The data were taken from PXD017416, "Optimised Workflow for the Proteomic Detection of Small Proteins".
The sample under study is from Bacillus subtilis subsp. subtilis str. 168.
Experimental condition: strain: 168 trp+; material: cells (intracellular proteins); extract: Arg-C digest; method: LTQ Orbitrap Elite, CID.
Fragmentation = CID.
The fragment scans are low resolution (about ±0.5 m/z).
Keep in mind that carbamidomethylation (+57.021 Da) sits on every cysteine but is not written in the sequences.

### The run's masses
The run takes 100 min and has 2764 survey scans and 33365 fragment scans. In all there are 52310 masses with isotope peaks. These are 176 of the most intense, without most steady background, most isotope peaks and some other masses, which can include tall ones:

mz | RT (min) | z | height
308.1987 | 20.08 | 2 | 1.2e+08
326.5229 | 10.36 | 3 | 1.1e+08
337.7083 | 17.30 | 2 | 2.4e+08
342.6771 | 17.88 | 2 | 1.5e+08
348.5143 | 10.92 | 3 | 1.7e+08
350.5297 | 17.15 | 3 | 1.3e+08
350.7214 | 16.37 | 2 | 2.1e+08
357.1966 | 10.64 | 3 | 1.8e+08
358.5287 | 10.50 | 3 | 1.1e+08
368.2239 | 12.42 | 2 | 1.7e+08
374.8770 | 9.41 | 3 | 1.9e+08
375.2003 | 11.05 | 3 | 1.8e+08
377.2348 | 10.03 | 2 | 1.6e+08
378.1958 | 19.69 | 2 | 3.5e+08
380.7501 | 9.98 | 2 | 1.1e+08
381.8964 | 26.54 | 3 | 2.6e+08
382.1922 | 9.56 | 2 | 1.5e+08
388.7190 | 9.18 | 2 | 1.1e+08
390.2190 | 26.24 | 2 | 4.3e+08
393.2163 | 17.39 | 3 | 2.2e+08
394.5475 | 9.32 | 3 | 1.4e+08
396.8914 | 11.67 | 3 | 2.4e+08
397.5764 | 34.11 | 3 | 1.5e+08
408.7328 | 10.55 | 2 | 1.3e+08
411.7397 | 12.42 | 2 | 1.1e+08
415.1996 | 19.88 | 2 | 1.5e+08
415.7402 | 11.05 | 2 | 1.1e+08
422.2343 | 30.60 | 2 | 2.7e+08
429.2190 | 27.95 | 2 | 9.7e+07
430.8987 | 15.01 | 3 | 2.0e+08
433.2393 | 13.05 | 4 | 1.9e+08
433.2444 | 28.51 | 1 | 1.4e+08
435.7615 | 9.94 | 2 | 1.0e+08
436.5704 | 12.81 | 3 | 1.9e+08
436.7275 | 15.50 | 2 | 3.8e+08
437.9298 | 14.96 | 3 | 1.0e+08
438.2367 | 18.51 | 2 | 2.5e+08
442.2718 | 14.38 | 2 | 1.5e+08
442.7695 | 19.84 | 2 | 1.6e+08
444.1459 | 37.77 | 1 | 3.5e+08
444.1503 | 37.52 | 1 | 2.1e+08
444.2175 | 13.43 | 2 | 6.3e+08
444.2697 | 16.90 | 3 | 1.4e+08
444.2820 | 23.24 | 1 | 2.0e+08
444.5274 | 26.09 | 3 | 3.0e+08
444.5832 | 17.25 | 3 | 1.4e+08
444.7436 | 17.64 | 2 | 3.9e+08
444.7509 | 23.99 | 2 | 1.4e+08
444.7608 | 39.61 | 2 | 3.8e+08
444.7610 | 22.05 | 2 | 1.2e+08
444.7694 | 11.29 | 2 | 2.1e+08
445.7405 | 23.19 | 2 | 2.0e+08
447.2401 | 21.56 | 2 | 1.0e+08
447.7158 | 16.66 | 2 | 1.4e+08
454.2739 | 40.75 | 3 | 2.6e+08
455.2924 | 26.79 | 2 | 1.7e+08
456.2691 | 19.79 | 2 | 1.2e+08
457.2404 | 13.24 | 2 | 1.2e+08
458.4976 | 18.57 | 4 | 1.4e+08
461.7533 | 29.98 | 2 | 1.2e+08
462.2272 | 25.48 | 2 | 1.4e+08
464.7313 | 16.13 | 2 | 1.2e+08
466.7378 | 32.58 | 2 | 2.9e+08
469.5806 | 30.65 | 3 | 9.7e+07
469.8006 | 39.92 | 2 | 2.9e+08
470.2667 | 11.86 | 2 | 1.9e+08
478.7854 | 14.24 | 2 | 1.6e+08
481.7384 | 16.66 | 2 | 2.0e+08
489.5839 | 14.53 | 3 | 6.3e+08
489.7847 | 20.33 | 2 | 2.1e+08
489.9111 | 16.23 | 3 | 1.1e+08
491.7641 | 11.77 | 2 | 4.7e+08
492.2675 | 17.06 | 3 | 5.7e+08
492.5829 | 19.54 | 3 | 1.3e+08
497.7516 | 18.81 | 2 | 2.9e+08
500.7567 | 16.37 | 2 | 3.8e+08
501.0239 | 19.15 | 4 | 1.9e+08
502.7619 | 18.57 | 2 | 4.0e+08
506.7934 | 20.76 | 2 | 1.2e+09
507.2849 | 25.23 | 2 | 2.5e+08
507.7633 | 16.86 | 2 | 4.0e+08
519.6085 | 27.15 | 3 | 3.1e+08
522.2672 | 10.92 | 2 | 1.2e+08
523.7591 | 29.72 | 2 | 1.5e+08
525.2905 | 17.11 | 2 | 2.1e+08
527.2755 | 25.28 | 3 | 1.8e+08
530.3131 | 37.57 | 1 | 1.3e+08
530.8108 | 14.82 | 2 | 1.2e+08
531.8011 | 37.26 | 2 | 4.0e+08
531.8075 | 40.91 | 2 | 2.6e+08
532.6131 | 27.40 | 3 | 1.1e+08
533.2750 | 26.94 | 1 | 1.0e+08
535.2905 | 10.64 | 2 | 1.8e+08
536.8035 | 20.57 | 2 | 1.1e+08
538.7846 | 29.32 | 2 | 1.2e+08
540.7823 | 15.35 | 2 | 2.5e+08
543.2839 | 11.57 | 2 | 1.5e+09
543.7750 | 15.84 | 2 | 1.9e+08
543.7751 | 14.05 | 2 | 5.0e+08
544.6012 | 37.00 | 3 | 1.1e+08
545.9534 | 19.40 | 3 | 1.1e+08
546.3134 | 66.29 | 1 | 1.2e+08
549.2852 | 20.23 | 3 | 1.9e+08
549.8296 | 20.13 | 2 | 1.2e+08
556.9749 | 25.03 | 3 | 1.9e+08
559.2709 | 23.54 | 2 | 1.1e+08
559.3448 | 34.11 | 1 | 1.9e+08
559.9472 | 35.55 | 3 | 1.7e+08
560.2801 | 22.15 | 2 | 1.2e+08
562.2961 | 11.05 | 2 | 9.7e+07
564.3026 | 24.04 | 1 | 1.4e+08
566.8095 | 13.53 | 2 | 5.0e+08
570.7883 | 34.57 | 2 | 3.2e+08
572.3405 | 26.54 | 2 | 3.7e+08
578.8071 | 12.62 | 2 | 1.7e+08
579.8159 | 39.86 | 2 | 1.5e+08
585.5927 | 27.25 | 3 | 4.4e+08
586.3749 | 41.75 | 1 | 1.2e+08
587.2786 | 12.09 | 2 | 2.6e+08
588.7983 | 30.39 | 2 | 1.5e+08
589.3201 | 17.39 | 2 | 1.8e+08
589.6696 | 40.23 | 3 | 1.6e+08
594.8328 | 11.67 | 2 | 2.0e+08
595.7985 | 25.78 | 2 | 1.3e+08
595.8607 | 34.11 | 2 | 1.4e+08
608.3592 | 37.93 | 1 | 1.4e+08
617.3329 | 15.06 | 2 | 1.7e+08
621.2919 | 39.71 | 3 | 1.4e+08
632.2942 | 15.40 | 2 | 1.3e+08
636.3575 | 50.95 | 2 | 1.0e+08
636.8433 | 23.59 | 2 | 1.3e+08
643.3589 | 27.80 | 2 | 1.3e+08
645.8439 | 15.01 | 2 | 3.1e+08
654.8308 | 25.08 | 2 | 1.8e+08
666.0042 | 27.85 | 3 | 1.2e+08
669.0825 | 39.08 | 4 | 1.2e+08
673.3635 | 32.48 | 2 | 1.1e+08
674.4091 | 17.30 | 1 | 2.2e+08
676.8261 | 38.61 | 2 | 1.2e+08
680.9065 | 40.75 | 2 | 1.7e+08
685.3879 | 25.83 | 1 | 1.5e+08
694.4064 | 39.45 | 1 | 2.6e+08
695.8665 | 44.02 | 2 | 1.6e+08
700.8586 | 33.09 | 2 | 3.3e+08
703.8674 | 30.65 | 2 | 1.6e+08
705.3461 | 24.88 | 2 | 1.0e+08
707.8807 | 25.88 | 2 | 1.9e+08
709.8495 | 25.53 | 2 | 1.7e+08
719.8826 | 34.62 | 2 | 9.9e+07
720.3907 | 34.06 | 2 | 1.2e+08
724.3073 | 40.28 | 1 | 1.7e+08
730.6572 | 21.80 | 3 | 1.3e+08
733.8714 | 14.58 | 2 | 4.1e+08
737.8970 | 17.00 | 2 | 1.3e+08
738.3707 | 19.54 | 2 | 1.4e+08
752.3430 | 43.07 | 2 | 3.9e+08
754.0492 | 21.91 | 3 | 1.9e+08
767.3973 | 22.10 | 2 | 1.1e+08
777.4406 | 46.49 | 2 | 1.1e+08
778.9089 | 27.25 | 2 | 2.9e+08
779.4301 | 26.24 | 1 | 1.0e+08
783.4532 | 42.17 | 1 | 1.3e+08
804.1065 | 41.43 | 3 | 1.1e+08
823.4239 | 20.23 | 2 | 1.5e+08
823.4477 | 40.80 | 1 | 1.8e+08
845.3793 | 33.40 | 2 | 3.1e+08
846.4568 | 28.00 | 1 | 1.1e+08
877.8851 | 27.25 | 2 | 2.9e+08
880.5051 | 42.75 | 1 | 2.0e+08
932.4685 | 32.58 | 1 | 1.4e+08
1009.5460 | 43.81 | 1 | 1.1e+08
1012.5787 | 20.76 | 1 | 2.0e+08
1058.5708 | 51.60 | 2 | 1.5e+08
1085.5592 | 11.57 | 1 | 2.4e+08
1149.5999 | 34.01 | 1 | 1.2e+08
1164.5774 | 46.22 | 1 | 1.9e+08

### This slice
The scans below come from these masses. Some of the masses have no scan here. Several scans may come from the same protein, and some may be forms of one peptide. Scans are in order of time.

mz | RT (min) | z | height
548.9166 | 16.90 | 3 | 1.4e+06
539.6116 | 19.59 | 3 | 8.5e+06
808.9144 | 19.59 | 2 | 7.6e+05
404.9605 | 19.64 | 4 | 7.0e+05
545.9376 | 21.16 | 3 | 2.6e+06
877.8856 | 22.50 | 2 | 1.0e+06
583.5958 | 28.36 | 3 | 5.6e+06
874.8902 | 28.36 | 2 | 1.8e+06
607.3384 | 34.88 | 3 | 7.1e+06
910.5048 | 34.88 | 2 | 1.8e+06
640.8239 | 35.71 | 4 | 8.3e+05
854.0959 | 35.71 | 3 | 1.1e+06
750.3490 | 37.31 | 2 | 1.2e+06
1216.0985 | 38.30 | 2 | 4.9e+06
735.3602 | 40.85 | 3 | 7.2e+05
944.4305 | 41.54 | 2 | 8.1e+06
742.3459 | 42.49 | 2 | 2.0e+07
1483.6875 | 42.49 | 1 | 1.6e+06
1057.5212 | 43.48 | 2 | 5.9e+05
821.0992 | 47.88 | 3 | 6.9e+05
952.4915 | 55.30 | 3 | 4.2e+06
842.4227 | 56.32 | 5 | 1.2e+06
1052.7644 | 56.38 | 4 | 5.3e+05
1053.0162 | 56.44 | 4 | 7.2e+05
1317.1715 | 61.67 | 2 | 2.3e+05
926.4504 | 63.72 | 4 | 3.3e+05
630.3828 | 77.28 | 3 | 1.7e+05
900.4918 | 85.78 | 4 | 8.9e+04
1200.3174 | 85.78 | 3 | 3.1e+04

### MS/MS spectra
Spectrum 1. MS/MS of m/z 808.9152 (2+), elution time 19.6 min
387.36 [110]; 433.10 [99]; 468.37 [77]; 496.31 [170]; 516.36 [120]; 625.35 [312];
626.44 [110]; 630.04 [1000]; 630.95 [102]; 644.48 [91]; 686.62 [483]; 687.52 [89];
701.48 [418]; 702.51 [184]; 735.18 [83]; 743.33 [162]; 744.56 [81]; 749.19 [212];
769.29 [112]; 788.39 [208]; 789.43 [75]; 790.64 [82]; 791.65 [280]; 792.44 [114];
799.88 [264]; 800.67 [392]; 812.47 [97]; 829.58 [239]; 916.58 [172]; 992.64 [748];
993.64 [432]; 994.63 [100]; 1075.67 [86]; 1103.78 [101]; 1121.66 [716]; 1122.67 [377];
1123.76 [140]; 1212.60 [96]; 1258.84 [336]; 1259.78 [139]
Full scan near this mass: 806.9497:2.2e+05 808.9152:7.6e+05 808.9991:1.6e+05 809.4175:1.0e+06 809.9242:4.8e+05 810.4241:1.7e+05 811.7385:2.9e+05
Best hit: MNIHEYQGKEVLR
Match probability: 0.99
Could also be: -
Source protein: Succinate--CoA ligase [ADP-forming] subunit beta (sucC, P80886)
Peak annotations: 387.36 = y(3), 468.37 = a(4), 496.31 = b(4), 516.36 = y(4), 625.35 = b(5), 630.04 = y(10)++, 644.48 = y(5), 686.62 = y(11)++, 701.48 = y(6), 702.51 = y(6) M+1, 788.39 = b(6), 789.43 = b(6) M+1, 799.88 = precursor-H2O++, 812.47 = y(7)-NH3, 829.58 = y(7), 916.58 = b(7), 992.64 = y(8), 993.64 = y(8) M+1, 1121.66 = y(9), 1122.67 = y(9) M+1, 1212.60 = b(10)-H2O, 1258.84 = y(10), 1259.78 = y(10) M+1

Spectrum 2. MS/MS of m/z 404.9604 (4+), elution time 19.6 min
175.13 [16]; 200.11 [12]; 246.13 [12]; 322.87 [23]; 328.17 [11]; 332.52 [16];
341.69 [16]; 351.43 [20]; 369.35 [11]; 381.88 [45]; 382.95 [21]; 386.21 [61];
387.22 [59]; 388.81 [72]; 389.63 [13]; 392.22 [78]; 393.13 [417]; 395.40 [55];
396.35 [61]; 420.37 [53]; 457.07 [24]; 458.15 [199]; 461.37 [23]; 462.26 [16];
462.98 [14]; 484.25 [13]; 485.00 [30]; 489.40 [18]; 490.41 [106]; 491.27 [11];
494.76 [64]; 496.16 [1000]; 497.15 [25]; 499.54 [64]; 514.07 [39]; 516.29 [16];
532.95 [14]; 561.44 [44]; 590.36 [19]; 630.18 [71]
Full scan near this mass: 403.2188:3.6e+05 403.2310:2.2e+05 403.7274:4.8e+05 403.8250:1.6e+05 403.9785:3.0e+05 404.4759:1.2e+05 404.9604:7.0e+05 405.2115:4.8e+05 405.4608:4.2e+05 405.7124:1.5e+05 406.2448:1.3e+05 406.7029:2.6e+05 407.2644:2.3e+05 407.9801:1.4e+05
Best hit: MNIHEYQGKEVLR
Match probability: 0.99
Could also be: -
Source protein: Succinate--CoA ligase [ADP-forming] subunit beta (sucC, P80886)
Peak annotations: 351.43 = y(6)++, 458.15 = y(11)+++, 490.41 = y(12)-NH3+++ or y(12)-H2O+++, 496.16 = b(4) or y(12)+++, 561.44 = y(9)++

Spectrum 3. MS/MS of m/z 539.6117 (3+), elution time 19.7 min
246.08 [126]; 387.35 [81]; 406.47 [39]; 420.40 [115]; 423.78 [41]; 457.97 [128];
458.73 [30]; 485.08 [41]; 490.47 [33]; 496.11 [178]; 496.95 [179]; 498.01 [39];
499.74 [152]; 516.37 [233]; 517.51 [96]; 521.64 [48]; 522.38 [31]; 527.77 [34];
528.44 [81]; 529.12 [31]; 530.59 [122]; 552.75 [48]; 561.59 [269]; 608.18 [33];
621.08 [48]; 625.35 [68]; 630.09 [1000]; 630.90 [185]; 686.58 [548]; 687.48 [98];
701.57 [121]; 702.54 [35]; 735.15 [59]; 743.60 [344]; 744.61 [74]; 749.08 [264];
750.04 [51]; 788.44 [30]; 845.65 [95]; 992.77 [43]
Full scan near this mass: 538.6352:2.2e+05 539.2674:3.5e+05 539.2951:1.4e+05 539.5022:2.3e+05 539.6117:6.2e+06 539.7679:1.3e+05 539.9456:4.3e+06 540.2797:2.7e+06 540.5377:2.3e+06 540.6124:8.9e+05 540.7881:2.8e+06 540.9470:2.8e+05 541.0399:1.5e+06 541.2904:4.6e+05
Same neutral mass as scan 1, in a different charge state and at about the same time. The peaks in common include scan 1's b(5), b(6), y(3), y(4), y(6), y(10)++ and y(11)++.
Best hit: MNIHEYQGKEVLR
Match probability: 0.99
Could also be: -
Source protein: Succinate--CoA ligase [ADP-forming] subunit beta (sucC, P80886)
Peak annotations: 246.08 = b(2), 387.35 = y(3), 406.47 = y(7)-H2O++, 420.40 = y(10)+++, 496.95 = y(8)++, 516.37 = y(4), 517.51 = y(4) M+1, 561.59 = y(9)++, 621.08 = y(10)-H2O++, 625.35 = b(5), 630.09 = y(10)++, 686.58 = y(11)++, 701.57 = y(6), 702.54 = y(6) M+1, 743.60 = y(12)++, 788.44 = b(6)

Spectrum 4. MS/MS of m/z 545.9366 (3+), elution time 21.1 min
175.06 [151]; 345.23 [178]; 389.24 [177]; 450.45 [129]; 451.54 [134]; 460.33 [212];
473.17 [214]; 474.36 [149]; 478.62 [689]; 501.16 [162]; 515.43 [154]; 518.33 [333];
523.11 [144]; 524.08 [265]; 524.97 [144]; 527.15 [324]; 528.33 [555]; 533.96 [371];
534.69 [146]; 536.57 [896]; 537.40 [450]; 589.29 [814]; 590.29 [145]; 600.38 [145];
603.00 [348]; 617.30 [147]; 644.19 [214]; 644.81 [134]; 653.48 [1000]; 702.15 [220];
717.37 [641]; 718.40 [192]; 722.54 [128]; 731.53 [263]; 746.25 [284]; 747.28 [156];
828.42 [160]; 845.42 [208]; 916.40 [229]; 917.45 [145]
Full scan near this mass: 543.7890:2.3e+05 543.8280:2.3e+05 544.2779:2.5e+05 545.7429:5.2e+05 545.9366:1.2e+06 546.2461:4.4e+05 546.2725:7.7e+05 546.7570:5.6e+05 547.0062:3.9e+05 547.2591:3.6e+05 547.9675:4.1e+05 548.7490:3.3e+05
Best hit: SDKTMKDIQAEVDR
Match probability: 0.99
Could also be: -
Source protein: Uncharacterized protein YpjD (ypjD, P42979)
Peak annotations: 175.06 = y(1) or a(2), 389.24 = y(3), 460.33 = b(8)++, 473.17 = y(8)++, 478.62 = y(12)+++, 501.16 = y(4)-NH3, 515.43 = b(9)-H2O++, 518.33 = y(4), 589.29 = y(5), 590.29 = y(5) M+1, 603.00 = y(10)++, 653.48 = y(11)++, 717.37 = y(6), 718.40 = y(6) M+1, 722.54 = b(13)-H2O++, 731.53 = b(13)++

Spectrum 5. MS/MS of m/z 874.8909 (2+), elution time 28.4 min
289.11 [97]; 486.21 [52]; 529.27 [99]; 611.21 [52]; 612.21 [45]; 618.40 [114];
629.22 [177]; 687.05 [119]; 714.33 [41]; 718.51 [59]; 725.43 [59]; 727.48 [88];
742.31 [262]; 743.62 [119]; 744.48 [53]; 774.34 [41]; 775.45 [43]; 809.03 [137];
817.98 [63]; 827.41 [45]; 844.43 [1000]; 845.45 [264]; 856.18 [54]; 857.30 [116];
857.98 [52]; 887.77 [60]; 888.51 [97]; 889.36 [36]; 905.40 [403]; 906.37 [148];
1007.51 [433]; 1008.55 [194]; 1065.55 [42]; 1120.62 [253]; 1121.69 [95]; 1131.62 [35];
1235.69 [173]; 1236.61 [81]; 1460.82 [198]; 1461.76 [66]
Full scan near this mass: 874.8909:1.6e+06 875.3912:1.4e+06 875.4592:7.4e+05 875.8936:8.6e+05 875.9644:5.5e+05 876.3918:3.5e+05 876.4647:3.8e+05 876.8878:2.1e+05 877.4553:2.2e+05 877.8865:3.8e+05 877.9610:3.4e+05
Best hit: MMNHDLYPETIDNR
Match probability: 0.99
Could also be: -
Source protein: NADPH-dependent 7-cyano-7-deazaguanine reductase (queF, O31678)
Peak annotations: 289.11 = y(2), 486.21 = a(4), 611.21 = b(5)-H2O, 618.40 = y(5), 629.22 = b(5), 687.05 = y(11)++, 714.33 = a(6), 725.43 = b(6)-NH3, 742.31 = b(6), 827.41 = y(7)-NH3, 844.43 = y(7), 845.45 = y(7) M+1, 888.51 = b(7)-NH3, 889.36 = b(7)-NH3 M+1, 905.40 = b(7), 906.37 = b(7) M+1, 1007.51 = y(8), 1008.55 = y(8) M+1, 1120.62 = y(9), 1121.69 = y(9) M+1, 1131.62 = b(9), 1235.69 = y(10), 1236.61 = y(10) M+1, 1460.82 = b(12), 1461.76 = b(12) M+1

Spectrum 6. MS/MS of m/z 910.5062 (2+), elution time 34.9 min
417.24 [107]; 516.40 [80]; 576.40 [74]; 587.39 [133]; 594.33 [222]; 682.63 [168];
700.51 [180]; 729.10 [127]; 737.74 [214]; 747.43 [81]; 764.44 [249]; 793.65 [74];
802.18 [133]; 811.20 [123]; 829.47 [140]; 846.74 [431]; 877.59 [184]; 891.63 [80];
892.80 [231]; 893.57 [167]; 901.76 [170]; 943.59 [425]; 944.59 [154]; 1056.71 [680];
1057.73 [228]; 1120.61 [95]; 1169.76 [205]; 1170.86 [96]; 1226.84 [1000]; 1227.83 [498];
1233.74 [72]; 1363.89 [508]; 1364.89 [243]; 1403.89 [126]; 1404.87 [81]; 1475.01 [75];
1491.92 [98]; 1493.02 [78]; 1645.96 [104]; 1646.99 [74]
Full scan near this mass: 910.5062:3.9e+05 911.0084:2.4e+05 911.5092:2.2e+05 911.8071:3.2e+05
Best hit: KAEQHGIINELAVLER
Match probability: 0.99
Could also be: -
Source protein: Uncharacterized protein YfhH (yfhH, O31576)
Peak annotations: 417.24 = y(3), 516.40 = y(4), 576.40 = b(5)-H2O, 587.39 = y(5), 594.33 = b(5), 682.63 = y(12)++, 700.51 = y(6), 747.43 = b(7)-NH3, 764.44 = b(7), 802.18 = y(14)-H2O++, 811.20 = y(14)++, 829.47 = y(7), 846.74 = y(15)++, 877.59 = b(8), 901.76 = precursor-H2O++, 943.59 = y(8), 944.59 = y(8) M+1, 1056.71 = y(9), 1057.73 = y(9) M+1, 1120.61 = b(10), 1169.76 = y(10), 1170.86 = y(10) M+1, 1226.84 = y(11), 1227.83 = y(11) M+1, 1233.74 = b(11), 1363.89 = y(12), 1364.89 = y(12) M+1, 1403.89 = b(13), 1404.87 = b(13) M+1, 1475.01 = y(13)-NH3, 1491.92 = y(13), 1493.02 = y(13) M+1, 1645.96 = b(15), 1646.99 = b(15) M+1

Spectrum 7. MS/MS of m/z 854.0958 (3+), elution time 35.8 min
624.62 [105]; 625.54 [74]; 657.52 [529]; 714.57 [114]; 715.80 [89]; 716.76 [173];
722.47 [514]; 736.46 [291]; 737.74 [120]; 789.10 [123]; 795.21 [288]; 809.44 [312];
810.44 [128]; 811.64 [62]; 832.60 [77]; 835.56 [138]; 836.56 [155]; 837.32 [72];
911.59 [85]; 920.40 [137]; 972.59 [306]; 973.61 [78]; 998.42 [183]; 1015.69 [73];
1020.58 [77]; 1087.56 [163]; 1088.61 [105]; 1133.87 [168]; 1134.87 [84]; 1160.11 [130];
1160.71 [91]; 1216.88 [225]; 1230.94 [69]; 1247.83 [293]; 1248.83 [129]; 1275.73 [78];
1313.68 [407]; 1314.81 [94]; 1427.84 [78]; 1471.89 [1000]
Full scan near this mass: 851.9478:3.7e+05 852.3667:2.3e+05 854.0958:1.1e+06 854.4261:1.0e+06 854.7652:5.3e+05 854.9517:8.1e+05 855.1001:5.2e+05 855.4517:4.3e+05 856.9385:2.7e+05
Best hit: KITMAKAYLLNPEDYSPGETYR
Match probability: 0.90
Could also be: -
Source protein: Uncharacterized protein YfhH (yfhH, O31576)
Peak annotations: 624.62 = b(11)++, 657.52 = y(11)++, 714.57 = y(12)++, 722.47 = y(6), 737.74 = b(13)++, 795.21 = b(14)++, 809.44 = y(7), 810.44 = y(7) M+1, 920.40 = b(16)++, 972.59 = y(8), 973.61 = y(8) M+1, 1020.58 = b(9), 1087.56 = y(9), 1088.61 = y(9) M+1, 1133.87 = b(10), 1134.87 = b(10) M+1, 1160.11 = y(20)++, 1216.88 = y(21)++, 1230.94 = b(11)-NH3, 1247.83 = b(11), 1248.83 = b(11) M+1, 1313.68 = y(11), 1314.81 = y(11) M+1, 1427.84 = y(12)

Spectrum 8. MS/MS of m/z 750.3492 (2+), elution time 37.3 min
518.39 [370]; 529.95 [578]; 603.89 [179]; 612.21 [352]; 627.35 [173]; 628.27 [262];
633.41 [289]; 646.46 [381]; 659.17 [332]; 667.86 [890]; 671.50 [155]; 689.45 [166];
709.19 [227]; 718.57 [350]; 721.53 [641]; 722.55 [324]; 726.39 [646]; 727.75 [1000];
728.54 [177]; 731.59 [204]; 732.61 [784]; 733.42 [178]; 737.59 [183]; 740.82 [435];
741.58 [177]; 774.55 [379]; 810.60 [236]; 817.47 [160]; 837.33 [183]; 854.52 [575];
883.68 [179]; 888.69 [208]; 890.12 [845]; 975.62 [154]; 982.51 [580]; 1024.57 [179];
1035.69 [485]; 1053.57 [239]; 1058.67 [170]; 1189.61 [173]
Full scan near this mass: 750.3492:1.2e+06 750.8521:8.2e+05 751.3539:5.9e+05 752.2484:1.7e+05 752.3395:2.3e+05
Best hit: LVSFAQQNM(+15.99)GGGQF
Match probability: 0.90
Could also be: -
Source protein: Small, acid-soluble spore protein A (sspA, P04831)
Peak annotations: 518.39 = b(5), 612.21 = y(6), 646.46 = b(6), 726.39 = y(7), 774.55 = b(7), 854.52 = y(8), 888.69 = b(8), 982.51 = y(9), 1035.69 = b(9), 1053.57 = y(10), 1189.61 = b(12)-NH3

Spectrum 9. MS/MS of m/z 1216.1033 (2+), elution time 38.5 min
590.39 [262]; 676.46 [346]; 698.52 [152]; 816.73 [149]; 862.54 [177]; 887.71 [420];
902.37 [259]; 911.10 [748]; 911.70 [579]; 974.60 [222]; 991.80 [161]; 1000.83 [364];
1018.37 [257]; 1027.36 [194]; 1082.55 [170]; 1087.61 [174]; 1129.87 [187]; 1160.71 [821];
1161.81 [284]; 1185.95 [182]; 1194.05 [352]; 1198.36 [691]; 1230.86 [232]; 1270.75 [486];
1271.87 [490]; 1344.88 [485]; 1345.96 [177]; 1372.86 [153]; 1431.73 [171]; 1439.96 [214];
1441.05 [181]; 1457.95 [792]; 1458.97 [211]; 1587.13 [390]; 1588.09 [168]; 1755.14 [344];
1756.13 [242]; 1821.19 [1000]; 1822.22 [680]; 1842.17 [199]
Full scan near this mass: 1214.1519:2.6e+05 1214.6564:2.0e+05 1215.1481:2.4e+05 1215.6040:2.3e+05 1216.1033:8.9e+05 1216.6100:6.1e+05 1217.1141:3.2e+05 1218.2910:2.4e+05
Best hit: YSQMTPHELNTEIALLSEKAR
Match probability: 0.99
Could also be: -
Source protein: Uncharacterized protein YfhH (yfhH, O31576)
Peak annotations: 590.39 = y(5), 816.73 = y(7), 862.54 = y(15)++, 887.71 = y(8), 902.37 = y(16)-H2O++, 911.10 = y(16)++, 974.60 = b(8), 1000.83 = y(9), 1018.37 = y(18)-H2O++, 1027.36 = y(18)++, 1087.61 = b(9), 1129.87 = y(10), 1230.86 = y(11), 1344.88 = y(12), 1345.96 = y(12) M+1, 1431.73 = b(12), 1439.96 = y(13)-H2O, 1441.05 = y(13)-H2O M+1, 1457.95 = y(13), 1458.97 = y(13) M+1, 1587.13 = y(14), 1588.09 = y(14) M+1, 1821.19 = y(16), 1822.22 = y(16) M+1, 1842.17 = b(16)

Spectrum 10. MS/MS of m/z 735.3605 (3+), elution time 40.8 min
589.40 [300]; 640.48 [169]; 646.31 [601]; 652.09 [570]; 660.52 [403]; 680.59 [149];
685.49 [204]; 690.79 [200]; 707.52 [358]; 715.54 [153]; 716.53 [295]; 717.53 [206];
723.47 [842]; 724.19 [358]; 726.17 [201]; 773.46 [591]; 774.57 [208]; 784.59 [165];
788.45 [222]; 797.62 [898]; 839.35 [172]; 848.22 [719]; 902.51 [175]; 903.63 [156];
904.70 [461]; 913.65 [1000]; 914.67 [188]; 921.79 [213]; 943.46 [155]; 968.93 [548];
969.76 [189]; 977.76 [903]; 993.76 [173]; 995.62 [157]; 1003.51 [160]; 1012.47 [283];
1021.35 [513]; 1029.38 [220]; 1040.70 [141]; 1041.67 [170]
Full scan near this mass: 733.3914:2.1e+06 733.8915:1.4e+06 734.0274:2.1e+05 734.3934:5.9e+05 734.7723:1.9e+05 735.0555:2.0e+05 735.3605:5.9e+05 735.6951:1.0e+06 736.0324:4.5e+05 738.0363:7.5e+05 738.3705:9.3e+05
Relative to scan 9, the neutral mass is about 227.13 Da lighter. Moved by the same mass: that scan's y(7) to 589.40 (y(5) here), y(8) to 660.52 (y(6) here), y(9) to 773.46 (y(7) here), y(10) to 902.51 (y(8) here), y(11) to 1003.51 (y(9) here).
Best hit: YSQMTPHELNTEIALLSEK
Match probability: 0.99
Could also be: -
Source protein: Uncharacterized protein YfhH (yfhH, O31576)
Peak annotations: 589.40 = y(5), 652.09 = b(11)++ or y(17)+++, 660.52 = y(6), 680.59 = y(12)++, 716.53 = b(12)++, 773.46 = y(7), 774.57 = y(7) M+1, 797.62 = y(14)++, 848.22 = y(15)++, 902.51 = y(8), 913.65 = y(16)++, 921.79 = b(16)++, 977.76 = y(17)++, 1003.51 = y(9), 1021.35 = y(18)++, 1029.38 = b(18)++

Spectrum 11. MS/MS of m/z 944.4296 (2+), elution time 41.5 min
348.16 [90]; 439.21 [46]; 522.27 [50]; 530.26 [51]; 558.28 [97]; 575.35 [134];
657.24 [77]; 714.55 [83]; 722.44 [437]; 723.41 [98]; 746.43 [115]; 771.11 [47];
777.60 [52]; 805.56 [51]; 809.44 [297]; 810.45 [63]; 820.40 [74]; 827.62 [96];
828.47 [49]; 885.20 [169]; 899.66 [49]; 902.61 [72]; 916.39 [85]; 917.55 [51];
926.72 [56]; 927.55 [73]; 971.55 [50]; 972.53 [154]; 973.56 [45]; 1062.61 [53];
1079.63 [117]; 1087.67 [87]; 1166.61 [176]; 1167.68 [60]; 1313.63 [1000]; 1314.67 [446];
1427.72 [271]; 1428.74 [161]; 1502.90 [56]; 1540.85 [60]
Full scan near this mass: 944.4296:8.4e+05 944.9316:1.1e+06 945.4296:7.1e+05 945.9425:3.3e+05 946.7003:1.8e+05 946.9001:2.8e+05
Compared with scan 7, this peptide measures about 672.42 Da lighter. Recurring here: scan 7's y(6), y(7), y(8), y(9), y(11), y(11)++, y(12) and y(12)++. Moved by the same mass: that scan's b(9) to 348.16 (b(3) here), b(11) to 575.35 (b(5) here).
Best hit: AYLLNPEDYSPGETYR
Match probability: 0.99
Could also be: -
Source protein: Uncharacterized protein YfhH (yfhH, O31576)
Peak annotations: 348.16 = b(3), 439.21 = y(3), 558.28 = b(5)-NH3, 575.35 = b(5), 657.24 = y(11)++, 714.55 = y(12)++, 722.44 = y(6), 723.41 = y(6) M+1, 771.11 = y(13)++, 809.44 = y(7), 810.45 = y(7) M+1, 827.62 = y(14)++, 916.39 = b(8), 917.55 = b(8) M+1, 972.53 = y(8), 973.56 = y(8) M+1, 1062.61 = b(9)-NH3, 1079.63 = b(9), 1087.67 = y(9), 1166.61 = b(10), 1167.68 = b(10) M+1, 1313.63 = y(11), 1314.67 = y(11) M+1, 1427.72 = y(12), 1428.74 = y(12) M+1, 1540.85 = y(13)

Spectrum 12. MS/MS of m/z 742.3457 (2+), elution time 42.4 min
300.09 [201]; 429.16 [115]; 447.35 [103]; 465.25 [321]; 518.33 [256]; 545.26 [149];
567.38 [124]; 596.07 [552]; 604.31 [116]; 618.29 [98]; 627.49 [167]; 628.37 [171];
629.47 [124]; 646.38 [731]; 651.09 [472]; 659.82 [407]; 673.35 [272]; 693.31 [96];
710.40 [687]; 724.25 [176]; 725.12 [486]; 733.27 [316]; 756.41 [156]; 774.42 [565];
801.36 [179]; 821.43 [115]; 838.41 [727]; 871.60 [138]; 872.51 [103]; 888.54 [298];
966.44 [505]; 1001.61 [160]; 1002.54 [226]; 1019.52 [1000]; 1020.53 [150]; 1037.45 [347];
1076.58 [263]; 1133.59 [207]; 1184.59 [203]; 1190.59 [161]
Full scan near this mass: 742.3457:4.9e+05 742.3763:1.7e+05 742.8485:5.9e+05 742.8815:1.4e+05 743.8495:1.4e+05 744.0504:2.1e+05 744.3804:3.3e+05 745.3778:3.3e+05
Against scan 8, this peptide measures about 16.01 Da lighter. The peaks in common include that scan's b(5), b(6), b(7) and b(8). Moved by the same mass: that scan's b(9) to 1019.52, y(7) to 710.40, y(8) to 838.41, y(9) to 966.44, y(10) to 1037.45.
Best hit: LVSFAQQNMGGGQF
Match probability: 0.99
Could also be: -
Source protein: Small, acid-soluble spore protein A (sspA, P04831)
Peak annotations: 300.09 = b(3), 429.16 = b(4)-H2O, 447.35 = b(4), 465.25 = y(5), 518.33 = b(5), 618.29 = a(6), 628.37 = b(6)-H2O, 646.38 = b(6), 693.31 = y(7)-NH3, 710.40 = y(7), 733.27 = precursor-H2O++, 756.41 = b(7)-H2O, 774.42 = b(7), 821.43 = y(8)-NH3, 838.41 = y(8), 888.54 = b(8), 966.44 = y(9), 1002.54 = b(9)-NH3, 1019.52 = b(9), 1020.53 = b(9) M+1, 1037.45 = y(10), 1076.58 = b(10), 1133.59 = b(11), 1184.59 = y(11), 1190.59 = b(12)

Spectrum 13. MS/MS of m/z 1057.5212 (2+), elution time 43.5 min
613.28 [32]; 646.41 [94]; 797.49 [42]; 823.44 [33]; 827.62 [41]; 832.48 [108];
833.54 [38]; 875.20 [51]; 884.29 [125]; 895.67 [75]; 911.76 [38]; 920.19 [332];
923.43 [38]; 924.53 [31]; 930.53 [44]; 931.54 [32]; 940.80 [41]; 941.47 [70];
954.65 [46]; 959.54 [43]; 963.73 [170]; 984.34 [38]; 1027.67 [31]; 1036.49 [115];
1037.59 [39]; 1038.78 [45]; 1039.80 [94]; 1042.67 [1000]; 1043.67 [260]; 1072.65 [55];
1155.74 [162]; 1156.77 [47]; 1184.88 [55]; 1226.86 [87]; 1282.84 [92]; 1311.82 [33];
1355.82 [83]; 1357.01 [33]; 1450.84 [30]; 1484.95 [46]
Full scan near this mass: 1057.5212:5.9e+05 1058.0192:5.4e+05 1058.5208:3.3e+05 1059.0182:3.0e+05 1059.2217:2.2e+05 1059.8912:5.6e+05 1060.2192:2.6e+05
Best hit: TSSPQQ(+0.98)EEALPISVLQEKE
Match probability: 0.50
Could also be: TSSPQ(+0.98)QEEALPISVLQEKE [0.45]
Source protein: Uncharacterized protein YfhH (yfhH, O31576)
Peak annotations (best match): 613.28 = b(6)-NH3, 646.41 = y(5), 832.48 = y(7), 833.54 = y(7) M+1, 920.19 = y(16)++, 941.47 = b(9)-H2O, 959.54 = b(9), 963.73 = y(17)++, 1042.67 = y(9), 1043.67 = y(9) M+1, 1072.65 = b(10), 1155.74 = y(10), 1156.77 = y(10) M+1, 1226.86 = y(11), 1282.84 = b(12), 1355.82 = y(12), 1357.01 = y(12) M+1, 1450.84 = b(14)-H2O, 1484.95 = y(13)

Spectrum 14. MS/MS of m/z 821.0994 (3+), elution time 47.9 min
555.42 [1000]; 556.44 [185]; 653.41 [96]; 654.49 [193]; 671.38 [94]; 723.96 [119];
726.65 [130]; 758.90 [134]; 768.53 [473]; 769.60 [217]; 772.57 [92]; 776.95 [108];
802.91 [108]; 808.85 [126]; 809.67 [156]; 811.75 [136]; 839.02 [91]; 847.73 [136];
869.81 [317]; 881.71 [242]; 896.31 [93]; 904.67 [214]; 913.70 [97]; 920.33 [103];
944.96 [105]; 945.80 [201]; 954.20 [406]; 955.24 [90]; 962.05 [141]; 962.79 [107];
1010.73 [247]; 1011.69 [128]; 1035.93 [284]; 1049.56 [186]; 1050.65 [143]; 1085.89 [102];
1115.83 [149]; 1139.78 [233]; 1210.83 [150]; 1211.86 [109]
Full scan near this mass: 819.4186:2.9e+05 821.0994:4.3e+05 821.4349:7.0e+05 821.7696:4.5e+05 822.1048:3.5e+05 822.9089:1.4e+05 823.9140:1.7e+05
Best hit: EYVFGKGGGDKLAEELNVPLLGR
Match probability: 0.99
Could also be: -
Source protein: Iron-sulfur cluster carrier protein (salA, P50863)
Peak annotations: 555.42 = y(5), 556.44 = y(5) M+1, 654.49 = y(6), 726.65 = b(14)++ or y(13)++, 768.53 = y(7), 769.60 = y(7) M+1, 847.73 = b(16)++, 869.81 = y(17)++, 881.71 = y(8), 904.67 = b(17)++, 954.20 = b(18)++, 1010.73 = y(9), 1011.69 = y(9) M+1, 1035.93 = y(20)++, 1115.83 = b(21)++, 1139.78 = y(10), 1210.83 = y(11), 1211.86 = y(11) M+1

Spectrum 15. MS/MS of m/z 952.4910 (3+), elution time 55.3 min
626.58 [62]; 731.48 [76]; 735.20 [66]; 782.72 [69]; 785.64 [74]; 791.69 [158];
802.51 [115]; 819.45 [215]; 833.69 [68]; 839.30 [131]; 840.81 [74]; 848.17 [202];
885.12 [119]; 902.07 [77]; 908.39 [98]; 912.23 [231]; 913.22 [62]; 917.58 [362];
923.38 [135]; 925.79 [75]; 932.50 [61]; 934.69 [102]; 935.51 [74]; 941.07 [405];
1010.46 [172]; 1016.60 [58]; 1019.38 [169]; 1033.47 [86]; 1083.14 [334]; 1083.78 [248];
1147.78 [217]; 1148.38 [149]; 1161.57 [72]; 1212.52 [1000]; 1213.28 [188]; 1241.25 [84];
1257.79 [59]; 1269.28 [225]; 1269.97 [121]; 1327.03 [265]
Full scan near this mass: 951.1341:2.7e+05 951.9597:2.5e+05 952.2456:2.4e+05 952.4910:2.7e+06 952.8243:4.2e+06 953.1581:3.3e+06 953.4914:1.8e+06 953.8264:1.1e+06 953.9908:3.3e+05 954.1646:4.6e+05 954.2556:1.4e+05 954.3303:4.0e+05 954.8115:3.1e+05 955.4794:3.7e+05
Best hit: LKTIAVSDPETIELAIQTLKEENDNA
Match probability: 0.90
Could also be: -
Source protein: Malonyl CoA-acyl carrier protein transacylase (fabD, P71019)
Peak annotations: 626.58 = b(6), 791.69 = b(15)++, 819.45 = y(7), 848.17 = b(16)++, 885.12 = b(24)+++, 912.23 = b(17)++, 932.50 = y(8), 1019.38 = b(19)++, 1033.47 = y(9), 1083.14 = b(20)++, 1147.78 = b(21)++, 1161.57 = y(10), 1212.52 = b(22)++, 1269.28 = b(23)++, 1327.03 = b(24)++

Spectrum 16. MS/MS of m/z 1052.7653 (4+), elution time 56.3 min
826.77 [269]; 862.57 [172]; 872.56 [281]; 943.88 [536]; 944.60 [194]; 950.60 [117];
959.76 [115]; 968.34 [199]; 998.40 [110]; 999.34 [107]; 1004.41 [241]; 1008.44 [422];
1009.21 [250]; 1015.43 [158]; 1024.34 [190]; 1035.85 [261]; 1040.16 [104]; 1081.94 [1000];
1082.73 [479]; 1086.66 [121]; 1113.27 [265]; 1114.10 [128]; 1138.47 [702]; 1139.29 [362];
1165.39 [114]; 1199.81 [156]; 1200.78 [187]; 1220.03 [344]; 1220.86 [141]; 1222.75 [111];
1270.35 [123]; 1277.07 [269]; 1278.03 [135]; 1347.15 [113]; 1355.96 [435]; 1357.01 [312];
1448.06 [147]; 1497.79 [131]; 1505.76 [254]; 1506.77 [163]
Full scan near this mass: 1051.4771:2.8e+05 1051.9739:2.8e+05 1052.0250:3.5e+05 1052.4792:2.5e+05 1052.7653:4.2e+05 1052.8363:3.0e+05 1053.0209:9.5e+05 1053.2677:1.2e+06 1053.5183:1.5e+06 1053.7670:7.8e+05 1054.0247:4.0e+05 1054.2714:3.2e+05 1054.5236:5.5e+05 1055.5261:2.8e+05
Best hit: KESELEGVTLLGNQGTNYLFEYAPDVLESFPNKHVNR
Match probability: 0.90
Could also be: -
Source protein: NADPH-dependent 7-cyano-7-deazaguanine reductase (queF, O31678)
Peak annotations: 872.56 = b(8), 1024.34 = b(19)++, 1081.94 = y(18)++, 1086.66 = b(10), 1138.47 = y(19)++, 1199.81 = b(11), 1220.03 = y(20)++, 1270.35 = b(23)-H2O++, 1277.07 = y(21)++, 1355.96 = y(23)++

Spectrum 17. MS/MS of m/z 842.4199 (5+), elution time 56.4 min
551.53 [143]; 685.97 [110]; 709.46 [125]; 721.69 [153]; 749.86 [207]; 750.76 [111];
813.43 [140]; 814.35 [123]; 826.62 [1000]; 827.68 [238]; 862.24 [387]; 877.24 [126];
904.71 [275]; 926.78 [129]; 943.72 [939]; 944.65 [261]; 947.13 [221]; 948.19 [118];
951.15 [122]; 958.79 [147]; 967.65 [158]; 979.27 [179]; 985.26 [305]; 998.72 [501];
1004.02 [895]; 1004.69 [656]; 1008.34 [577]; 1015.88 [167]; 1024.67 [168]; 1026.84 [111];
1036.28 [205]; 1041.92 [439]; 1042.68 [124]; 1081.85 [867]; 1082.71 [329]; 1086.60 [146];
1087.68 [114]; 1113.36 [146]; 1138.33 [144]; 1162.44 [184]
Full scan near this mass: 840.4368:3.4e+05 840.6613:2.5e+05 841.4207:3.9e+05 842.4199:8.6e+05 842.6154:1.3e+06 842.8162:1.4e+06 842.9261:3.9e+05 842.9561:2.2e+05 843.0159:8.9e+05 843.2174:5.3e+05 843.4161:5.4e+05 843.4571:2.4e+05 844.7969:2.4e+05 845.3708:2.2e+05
Same neutral mass as scan 16, in a different charge state and at about the same time. Shared peaks include that scan's b(10), y(18)++ and y(19)++.
Best hit: KESELEGVTLLGNQGTNYLFEYAPDVLESFPNKHVNR
Match probability: 0.90
Could also be: -
Source protein: NADPH-dependent 7-cyano-7-deazaguanine reductase (queF, O31678)
Peak annotations: 685.97 = b(13)++, 721.69 = y(18)+++, 749.86 = b(14)++, 826.62 = y(14)++, 862.24 = y(15)++, 943.72 = y(16)++, 947.13 = y(24)+++, 967.65 = b(18)++, 985.26 = y(25)+++, 1004.02 = y(26)+++, 1008.34 = y(17)++, 1041.92 = y(27)+++, 1081.85 = y(18)++, 1086.60 = b(10), 1087.68 = b(10) M+1, 1138.33 = y(19)++, 1162.44 = b(21)++

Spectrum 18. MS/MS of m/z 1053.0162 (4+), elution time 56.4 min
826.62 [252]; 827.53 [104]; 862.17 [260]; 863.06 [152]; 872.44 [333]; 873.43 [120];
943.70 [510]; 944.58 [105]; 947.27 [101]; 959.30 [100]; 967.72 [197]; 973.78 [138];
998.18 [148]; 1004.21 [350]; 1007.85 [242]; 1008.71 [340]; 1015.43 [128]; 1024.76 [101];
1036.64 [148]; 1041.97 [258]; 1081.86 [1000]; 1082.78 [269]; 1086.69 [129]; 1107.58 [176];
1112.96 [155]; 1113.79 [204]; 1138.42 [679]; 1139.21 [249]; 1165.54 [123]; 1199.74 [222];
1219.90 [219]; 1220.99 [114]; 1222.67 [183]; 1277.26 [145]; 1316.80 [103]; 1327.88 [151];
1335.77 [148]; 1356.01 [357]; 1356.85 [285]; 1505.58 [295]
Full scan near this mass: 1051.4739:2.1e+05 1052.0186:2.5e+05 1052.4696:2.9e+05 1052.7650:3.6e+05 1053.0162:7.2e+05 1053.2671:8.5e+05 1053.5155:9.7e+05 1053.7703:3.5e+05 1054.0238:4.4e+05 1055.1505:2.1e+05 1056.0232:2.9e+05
Best hit: KESELEGVTLLGNQGTNYLFEYAPDVLESFPN(+0.98)KHVNR
Match probability: 0.20
Could also be: KESELEGVTLLGNQGTN(+0.98)YLFEYAPDVLESFPNKHVNR [0.20]; KESELEGVTLLGNQGTNYLFEYAPDVLESFPNKHVN(+0.98)R [0.20]; KESELEGVTLLGNQ(+0.98)GTNYLFEYAPDVLESFPNKHVNR [0.10]
Source protein: NADPH-dependent 7-cyano-7-deazaguanine reductase (queF, O31678), if the peptide is right
Peak annotations (best match): 872.44 = b(8), 873.43 = b(8) M+1, 947.27 = y(24)+++, 967.72 = b(18)++, 1004.21 = y(26)+++, 1008.71 = y(17)++, 1041.97 = y(27)+++, 1081.86 = y(18)++, 1086.69 = b(10), 1138.42 = y(19)++, 1165.54 = y(31)+++, 1199.74 = b(11), 1277.26 = y(21)++, 1327.88 = y(22)++ or b(24)++, 1356.01 = y(23)++, 1505.58 = y(26)++

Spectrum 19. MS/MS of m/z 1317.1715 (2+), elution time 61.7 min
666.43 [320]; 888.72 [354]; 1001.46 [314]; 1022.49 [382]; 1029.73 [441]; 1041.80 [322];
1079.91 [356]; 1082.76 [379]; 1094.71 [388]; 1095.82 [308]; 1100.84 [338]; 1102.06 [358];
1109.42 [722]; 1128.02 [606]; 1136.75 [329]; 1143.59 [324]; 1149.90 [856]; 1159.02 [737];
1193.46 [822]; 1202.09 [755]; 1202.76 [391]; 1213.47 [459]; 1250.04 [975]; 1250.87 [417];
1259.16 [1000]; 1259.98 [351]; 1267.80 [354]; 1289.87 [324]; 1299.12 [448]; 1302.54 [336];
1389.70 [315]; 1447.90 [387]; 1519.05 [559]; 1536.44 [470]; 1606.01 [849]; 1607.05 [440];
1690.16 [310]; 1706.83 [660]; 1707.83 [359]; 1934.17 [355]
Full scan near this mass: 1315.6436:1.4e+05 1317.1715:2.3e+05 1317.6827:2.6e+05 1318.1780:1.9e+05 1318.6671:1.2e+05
Best hit: ILSESGLNITSAESMADGAQKIVSLV
Match probability: 0.90
Could also be: -
Source protein: Succinate--CoA ligase [ADP-forming] subunit beta (sucC, P80886)
Peak annotations: 1029.73 = y(10), 1100.84 = y(11), 1109.42 = b(22)++, 1447.90 = y(14), 1519.05 = y(15), 1606.01 = y(16), 1607.05 = y(16) M+1, 1706.83 = y(17), 1707.83 = y(17) M+1, 1934.17 = y(19)

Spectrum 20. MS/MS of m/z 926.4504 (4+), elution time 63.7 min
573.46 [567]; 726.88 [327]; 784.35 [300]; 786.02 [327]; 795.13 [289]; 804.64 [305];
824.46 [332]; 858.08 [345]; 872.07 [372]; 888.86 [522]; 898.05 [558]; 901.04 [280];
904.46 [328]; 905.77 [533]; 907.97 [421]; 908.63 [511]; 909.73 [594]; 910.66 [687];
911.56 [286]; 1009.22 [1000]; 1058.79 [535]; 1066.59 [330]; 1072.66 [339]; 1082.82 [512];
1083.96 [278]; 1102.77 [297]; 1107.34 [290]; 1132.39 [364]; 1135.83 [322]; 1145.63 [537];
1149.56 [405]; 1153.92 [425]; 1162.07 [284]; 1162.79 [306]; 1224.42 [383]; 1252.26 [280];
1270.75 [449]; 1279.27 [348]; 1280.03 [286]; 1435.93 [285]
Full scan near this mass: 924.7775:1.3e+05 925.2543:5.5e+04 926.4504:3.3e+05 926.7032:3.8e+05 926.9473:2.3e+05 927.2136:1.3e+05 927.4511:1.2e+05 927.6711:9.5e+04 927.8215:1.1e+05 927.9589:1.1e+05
Best hit: KESELEGVTLLGNQGTNYLFEYAPDVLESFPNK isolated at M+1
Match probability: 0.35
Could also be: KESELEGVTLLGN(+0.98)QGTNYLFEYAPDVLESFPNK [0.05]; KESELEGVTLLGNQ(+0.98)GTNYLFEYAPDVLESFPNK [0.05]; KESELEGVTLLGNQGTN(+0.98)YLFEYAPDVLESFPNK [0.05]
Source protein: NADPH-dependent 7-cyano-7-deazaguanine reductase (queF, O31678), if the peptide is right
Peak annotations (best match): 573.46 = y(10)++, 1102.77 = y(19)++, 1145.63 = y(10), 1162.07 = b(21)++, 1252.26 = y(22)++, 1279.27 = b(23)++

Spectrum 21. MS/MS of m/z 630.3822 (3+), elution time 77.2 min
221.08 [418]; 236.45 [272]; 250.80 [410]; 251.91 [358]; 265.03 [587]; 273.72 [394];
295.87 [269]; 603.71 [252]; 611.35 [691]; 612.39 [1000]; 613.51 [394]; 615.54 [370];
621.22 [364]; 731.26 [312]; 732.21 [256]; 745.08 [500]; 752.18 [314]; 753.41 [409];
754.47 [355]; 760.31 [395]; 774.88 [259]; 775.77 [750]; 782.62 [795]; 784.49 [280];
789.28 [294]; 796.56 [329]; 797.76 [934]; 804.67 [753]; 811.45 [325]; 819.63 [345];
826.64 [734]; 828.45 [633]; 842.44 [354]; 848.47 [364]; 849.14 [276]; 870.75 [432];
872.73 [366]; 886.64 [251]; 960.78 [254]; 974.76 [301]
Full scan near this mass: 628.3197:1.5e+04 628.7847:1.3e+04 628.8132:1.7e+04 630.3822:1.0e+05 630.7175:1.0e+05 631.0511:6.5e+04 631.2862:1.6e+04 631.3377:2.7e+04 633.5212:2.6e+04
Best hit: not identified

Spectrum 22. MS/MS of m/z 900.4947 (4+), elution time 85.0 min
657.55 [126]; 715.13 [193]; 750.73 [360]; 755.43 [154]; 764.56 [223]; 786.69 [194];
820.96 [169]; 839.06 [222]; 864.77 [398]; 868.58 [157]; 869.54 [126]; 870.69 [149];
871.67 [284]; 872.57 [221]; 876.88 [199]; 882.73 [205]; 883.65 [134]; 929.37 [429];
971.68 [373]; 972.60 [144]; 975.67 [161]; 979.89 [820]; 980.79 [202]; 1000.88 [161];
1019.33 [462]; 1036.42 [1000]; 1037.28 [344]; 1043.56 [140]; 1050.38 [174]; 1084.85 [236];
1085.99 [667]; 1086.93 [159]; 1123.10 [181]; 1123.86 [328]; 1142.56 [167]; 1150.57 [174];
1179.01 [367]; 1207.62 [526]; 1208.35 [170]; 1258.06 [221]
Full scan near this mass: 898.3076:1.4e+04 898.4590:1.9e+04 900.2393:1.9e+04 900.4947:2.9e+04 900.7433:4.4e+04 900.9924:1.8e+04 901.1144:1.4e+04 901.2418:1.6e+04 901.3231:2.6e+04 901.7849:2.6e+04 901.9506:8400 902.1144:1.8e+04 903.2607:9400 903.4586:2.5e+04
Best hit: KAMLEDIAVLTGGEVITEDLGLDLKSTQIAQLGR isolated at M+1
Match probability: 0.90
Could also be: -
Source protein: Chaperonin GroEL (groEL, P28598)
Peak annotations: 657.55 = y(6), 715.13 = b(14)++, 750.73 = y(14)++, 764.56 = b(15)++, 839.06 = y(24)+++, 864.77 = y(16)++, 868.58 = y(8)-H2O, 871.67 = b(17)++, 876.88 = y(25)+++, 929.37 = y(17)++, 971.68 = b(9), 972.60 = b(9) M+1, 979.89 = y(18)++, 1019.33 = b(29)+++, 1036.42 = y(19)++, 1050.38 = b(20)++, 1085.99 = y(20)++, 1150.57 = y(21)++, 1179.01 = y(22)++, 1207.62 = y(23)++, 1258.06 = y(24)++

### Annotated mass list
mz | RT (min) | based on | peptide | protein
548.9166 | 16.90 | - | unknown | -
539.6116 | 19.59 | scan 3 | MNIHEYQGKEVLR | sucC
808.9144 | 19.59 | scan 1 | MNIHEYQGKEVLR | sucC
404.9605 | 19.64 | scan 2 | MNIHEYQGKEVLR | sucC
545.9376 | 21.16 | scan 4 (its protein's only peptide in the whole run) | SDKTMKDIQAEVDR | ypjD (rests on one peptide)
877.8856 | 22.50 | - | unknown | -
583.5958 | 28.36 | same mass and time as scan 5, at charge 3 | MMNHDLYPETIDNR | queF
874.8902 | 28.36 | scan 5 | MMNHDLYPETIDNR | queF
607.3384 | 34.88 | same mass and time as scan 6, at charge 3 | KAEQHGIINELAVLER | yfhH
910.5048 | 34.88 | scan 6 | KAEQHGIINELAVLER | yfhH
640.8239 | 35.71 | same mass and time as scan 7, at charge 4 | KITMAKAYLLNPEDYSPGETYR | yfhH
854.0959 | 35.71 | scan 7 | KITMAKAYLLNPEDYSPGETYR | yfhH
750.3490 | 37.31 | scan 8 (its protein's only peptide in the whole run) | LVSFAQQNM(+15.99)GGGQF | sspA (rests on one peptide)
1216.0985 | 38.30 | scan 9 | YSQMTPHELNTEIALLSEKAR | yfhH
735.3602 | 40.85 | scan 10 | YSQMTPHELNTEIALLSEK | yfhH
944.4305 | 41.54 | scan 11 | AYLLNPEDYSPGETYR | yfhH
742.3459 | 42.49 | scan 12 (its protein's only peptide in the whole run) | LVSFAQQNMGGGQF | sspA (rests on one peptide)
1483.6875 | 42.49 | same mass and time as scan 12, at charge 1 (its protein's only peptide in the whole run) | LVSFAQQNMGGGQF | sspA (rests on one peptide)
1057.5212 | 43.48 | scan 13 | TSSPQQ(+0.98)EEALPISVLQEKE (site uncertain) | yfhH
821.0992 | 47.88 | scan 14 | EYVFGKGGGDKLAEELNVPLLGR | salA
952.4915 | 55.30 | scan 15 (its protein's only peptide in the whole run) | LKTIAVSDPETIELAIQTLKEENDNA | fabD (rests on one peptide)
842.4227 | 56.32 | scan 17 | KESELEGVTLLGNQGTNYLFEYAPDVLESFPNKHVNR | queF
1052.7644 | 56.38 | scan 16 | KESELEGVTLLGNQGTNYLFEYAPDVLESFPNKHVNR | queF
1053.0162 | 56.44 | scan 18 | KESELEGVTLLGNQGTNYLFEYAPDVLESFPN(+0.98)KHVNR (only a guess) | queF, if the peptide is right
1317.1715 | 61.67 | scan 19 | ILSESGLNITSAESMADGAQKIVSLV | sucC
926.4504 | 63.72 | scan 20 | KESELEGVTLLGNQGTNYLFEYAPDVLESFPNK isolated at M+1 (only a guess) | queF, if the peptide is right
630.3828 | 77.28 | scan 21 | unknown | -
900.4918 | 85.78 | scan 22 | KAMLEDIAVLTGGEVITEDLGLDLKSTQIAQLGR isolated at M+1 | groEL
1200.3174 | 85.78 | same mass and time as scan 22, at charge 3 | KAMLEDIAVLTGGEVITEDLGLDLKSTQIAQLGR isolated at M+1 | groEL

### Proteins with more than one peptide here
- Scans 1, 2, 3 and 19: 2 peptides of Succinate--CoA ligase [ADP-forming] subunit beta (sucC, P80886). These scans cover residues 1-13 and 360-385 of its 385 residues.
- Scans 5, 16 and 17: 2 peptides of NADPH-dependent 7-cyano-7-deazaguanine reductase (queF, O31678). These scans cover residues 5-41 and 152-165 of its 165 residues. Scans 18 and 20 may belong here too.
- Scans 6, 7, 9, 10, 11 and 13: 6 peptides of Uncharacterized protein YfhH (yfhH, O31576). These scans cover residues 5-63 and 86-104 of its 104 residues.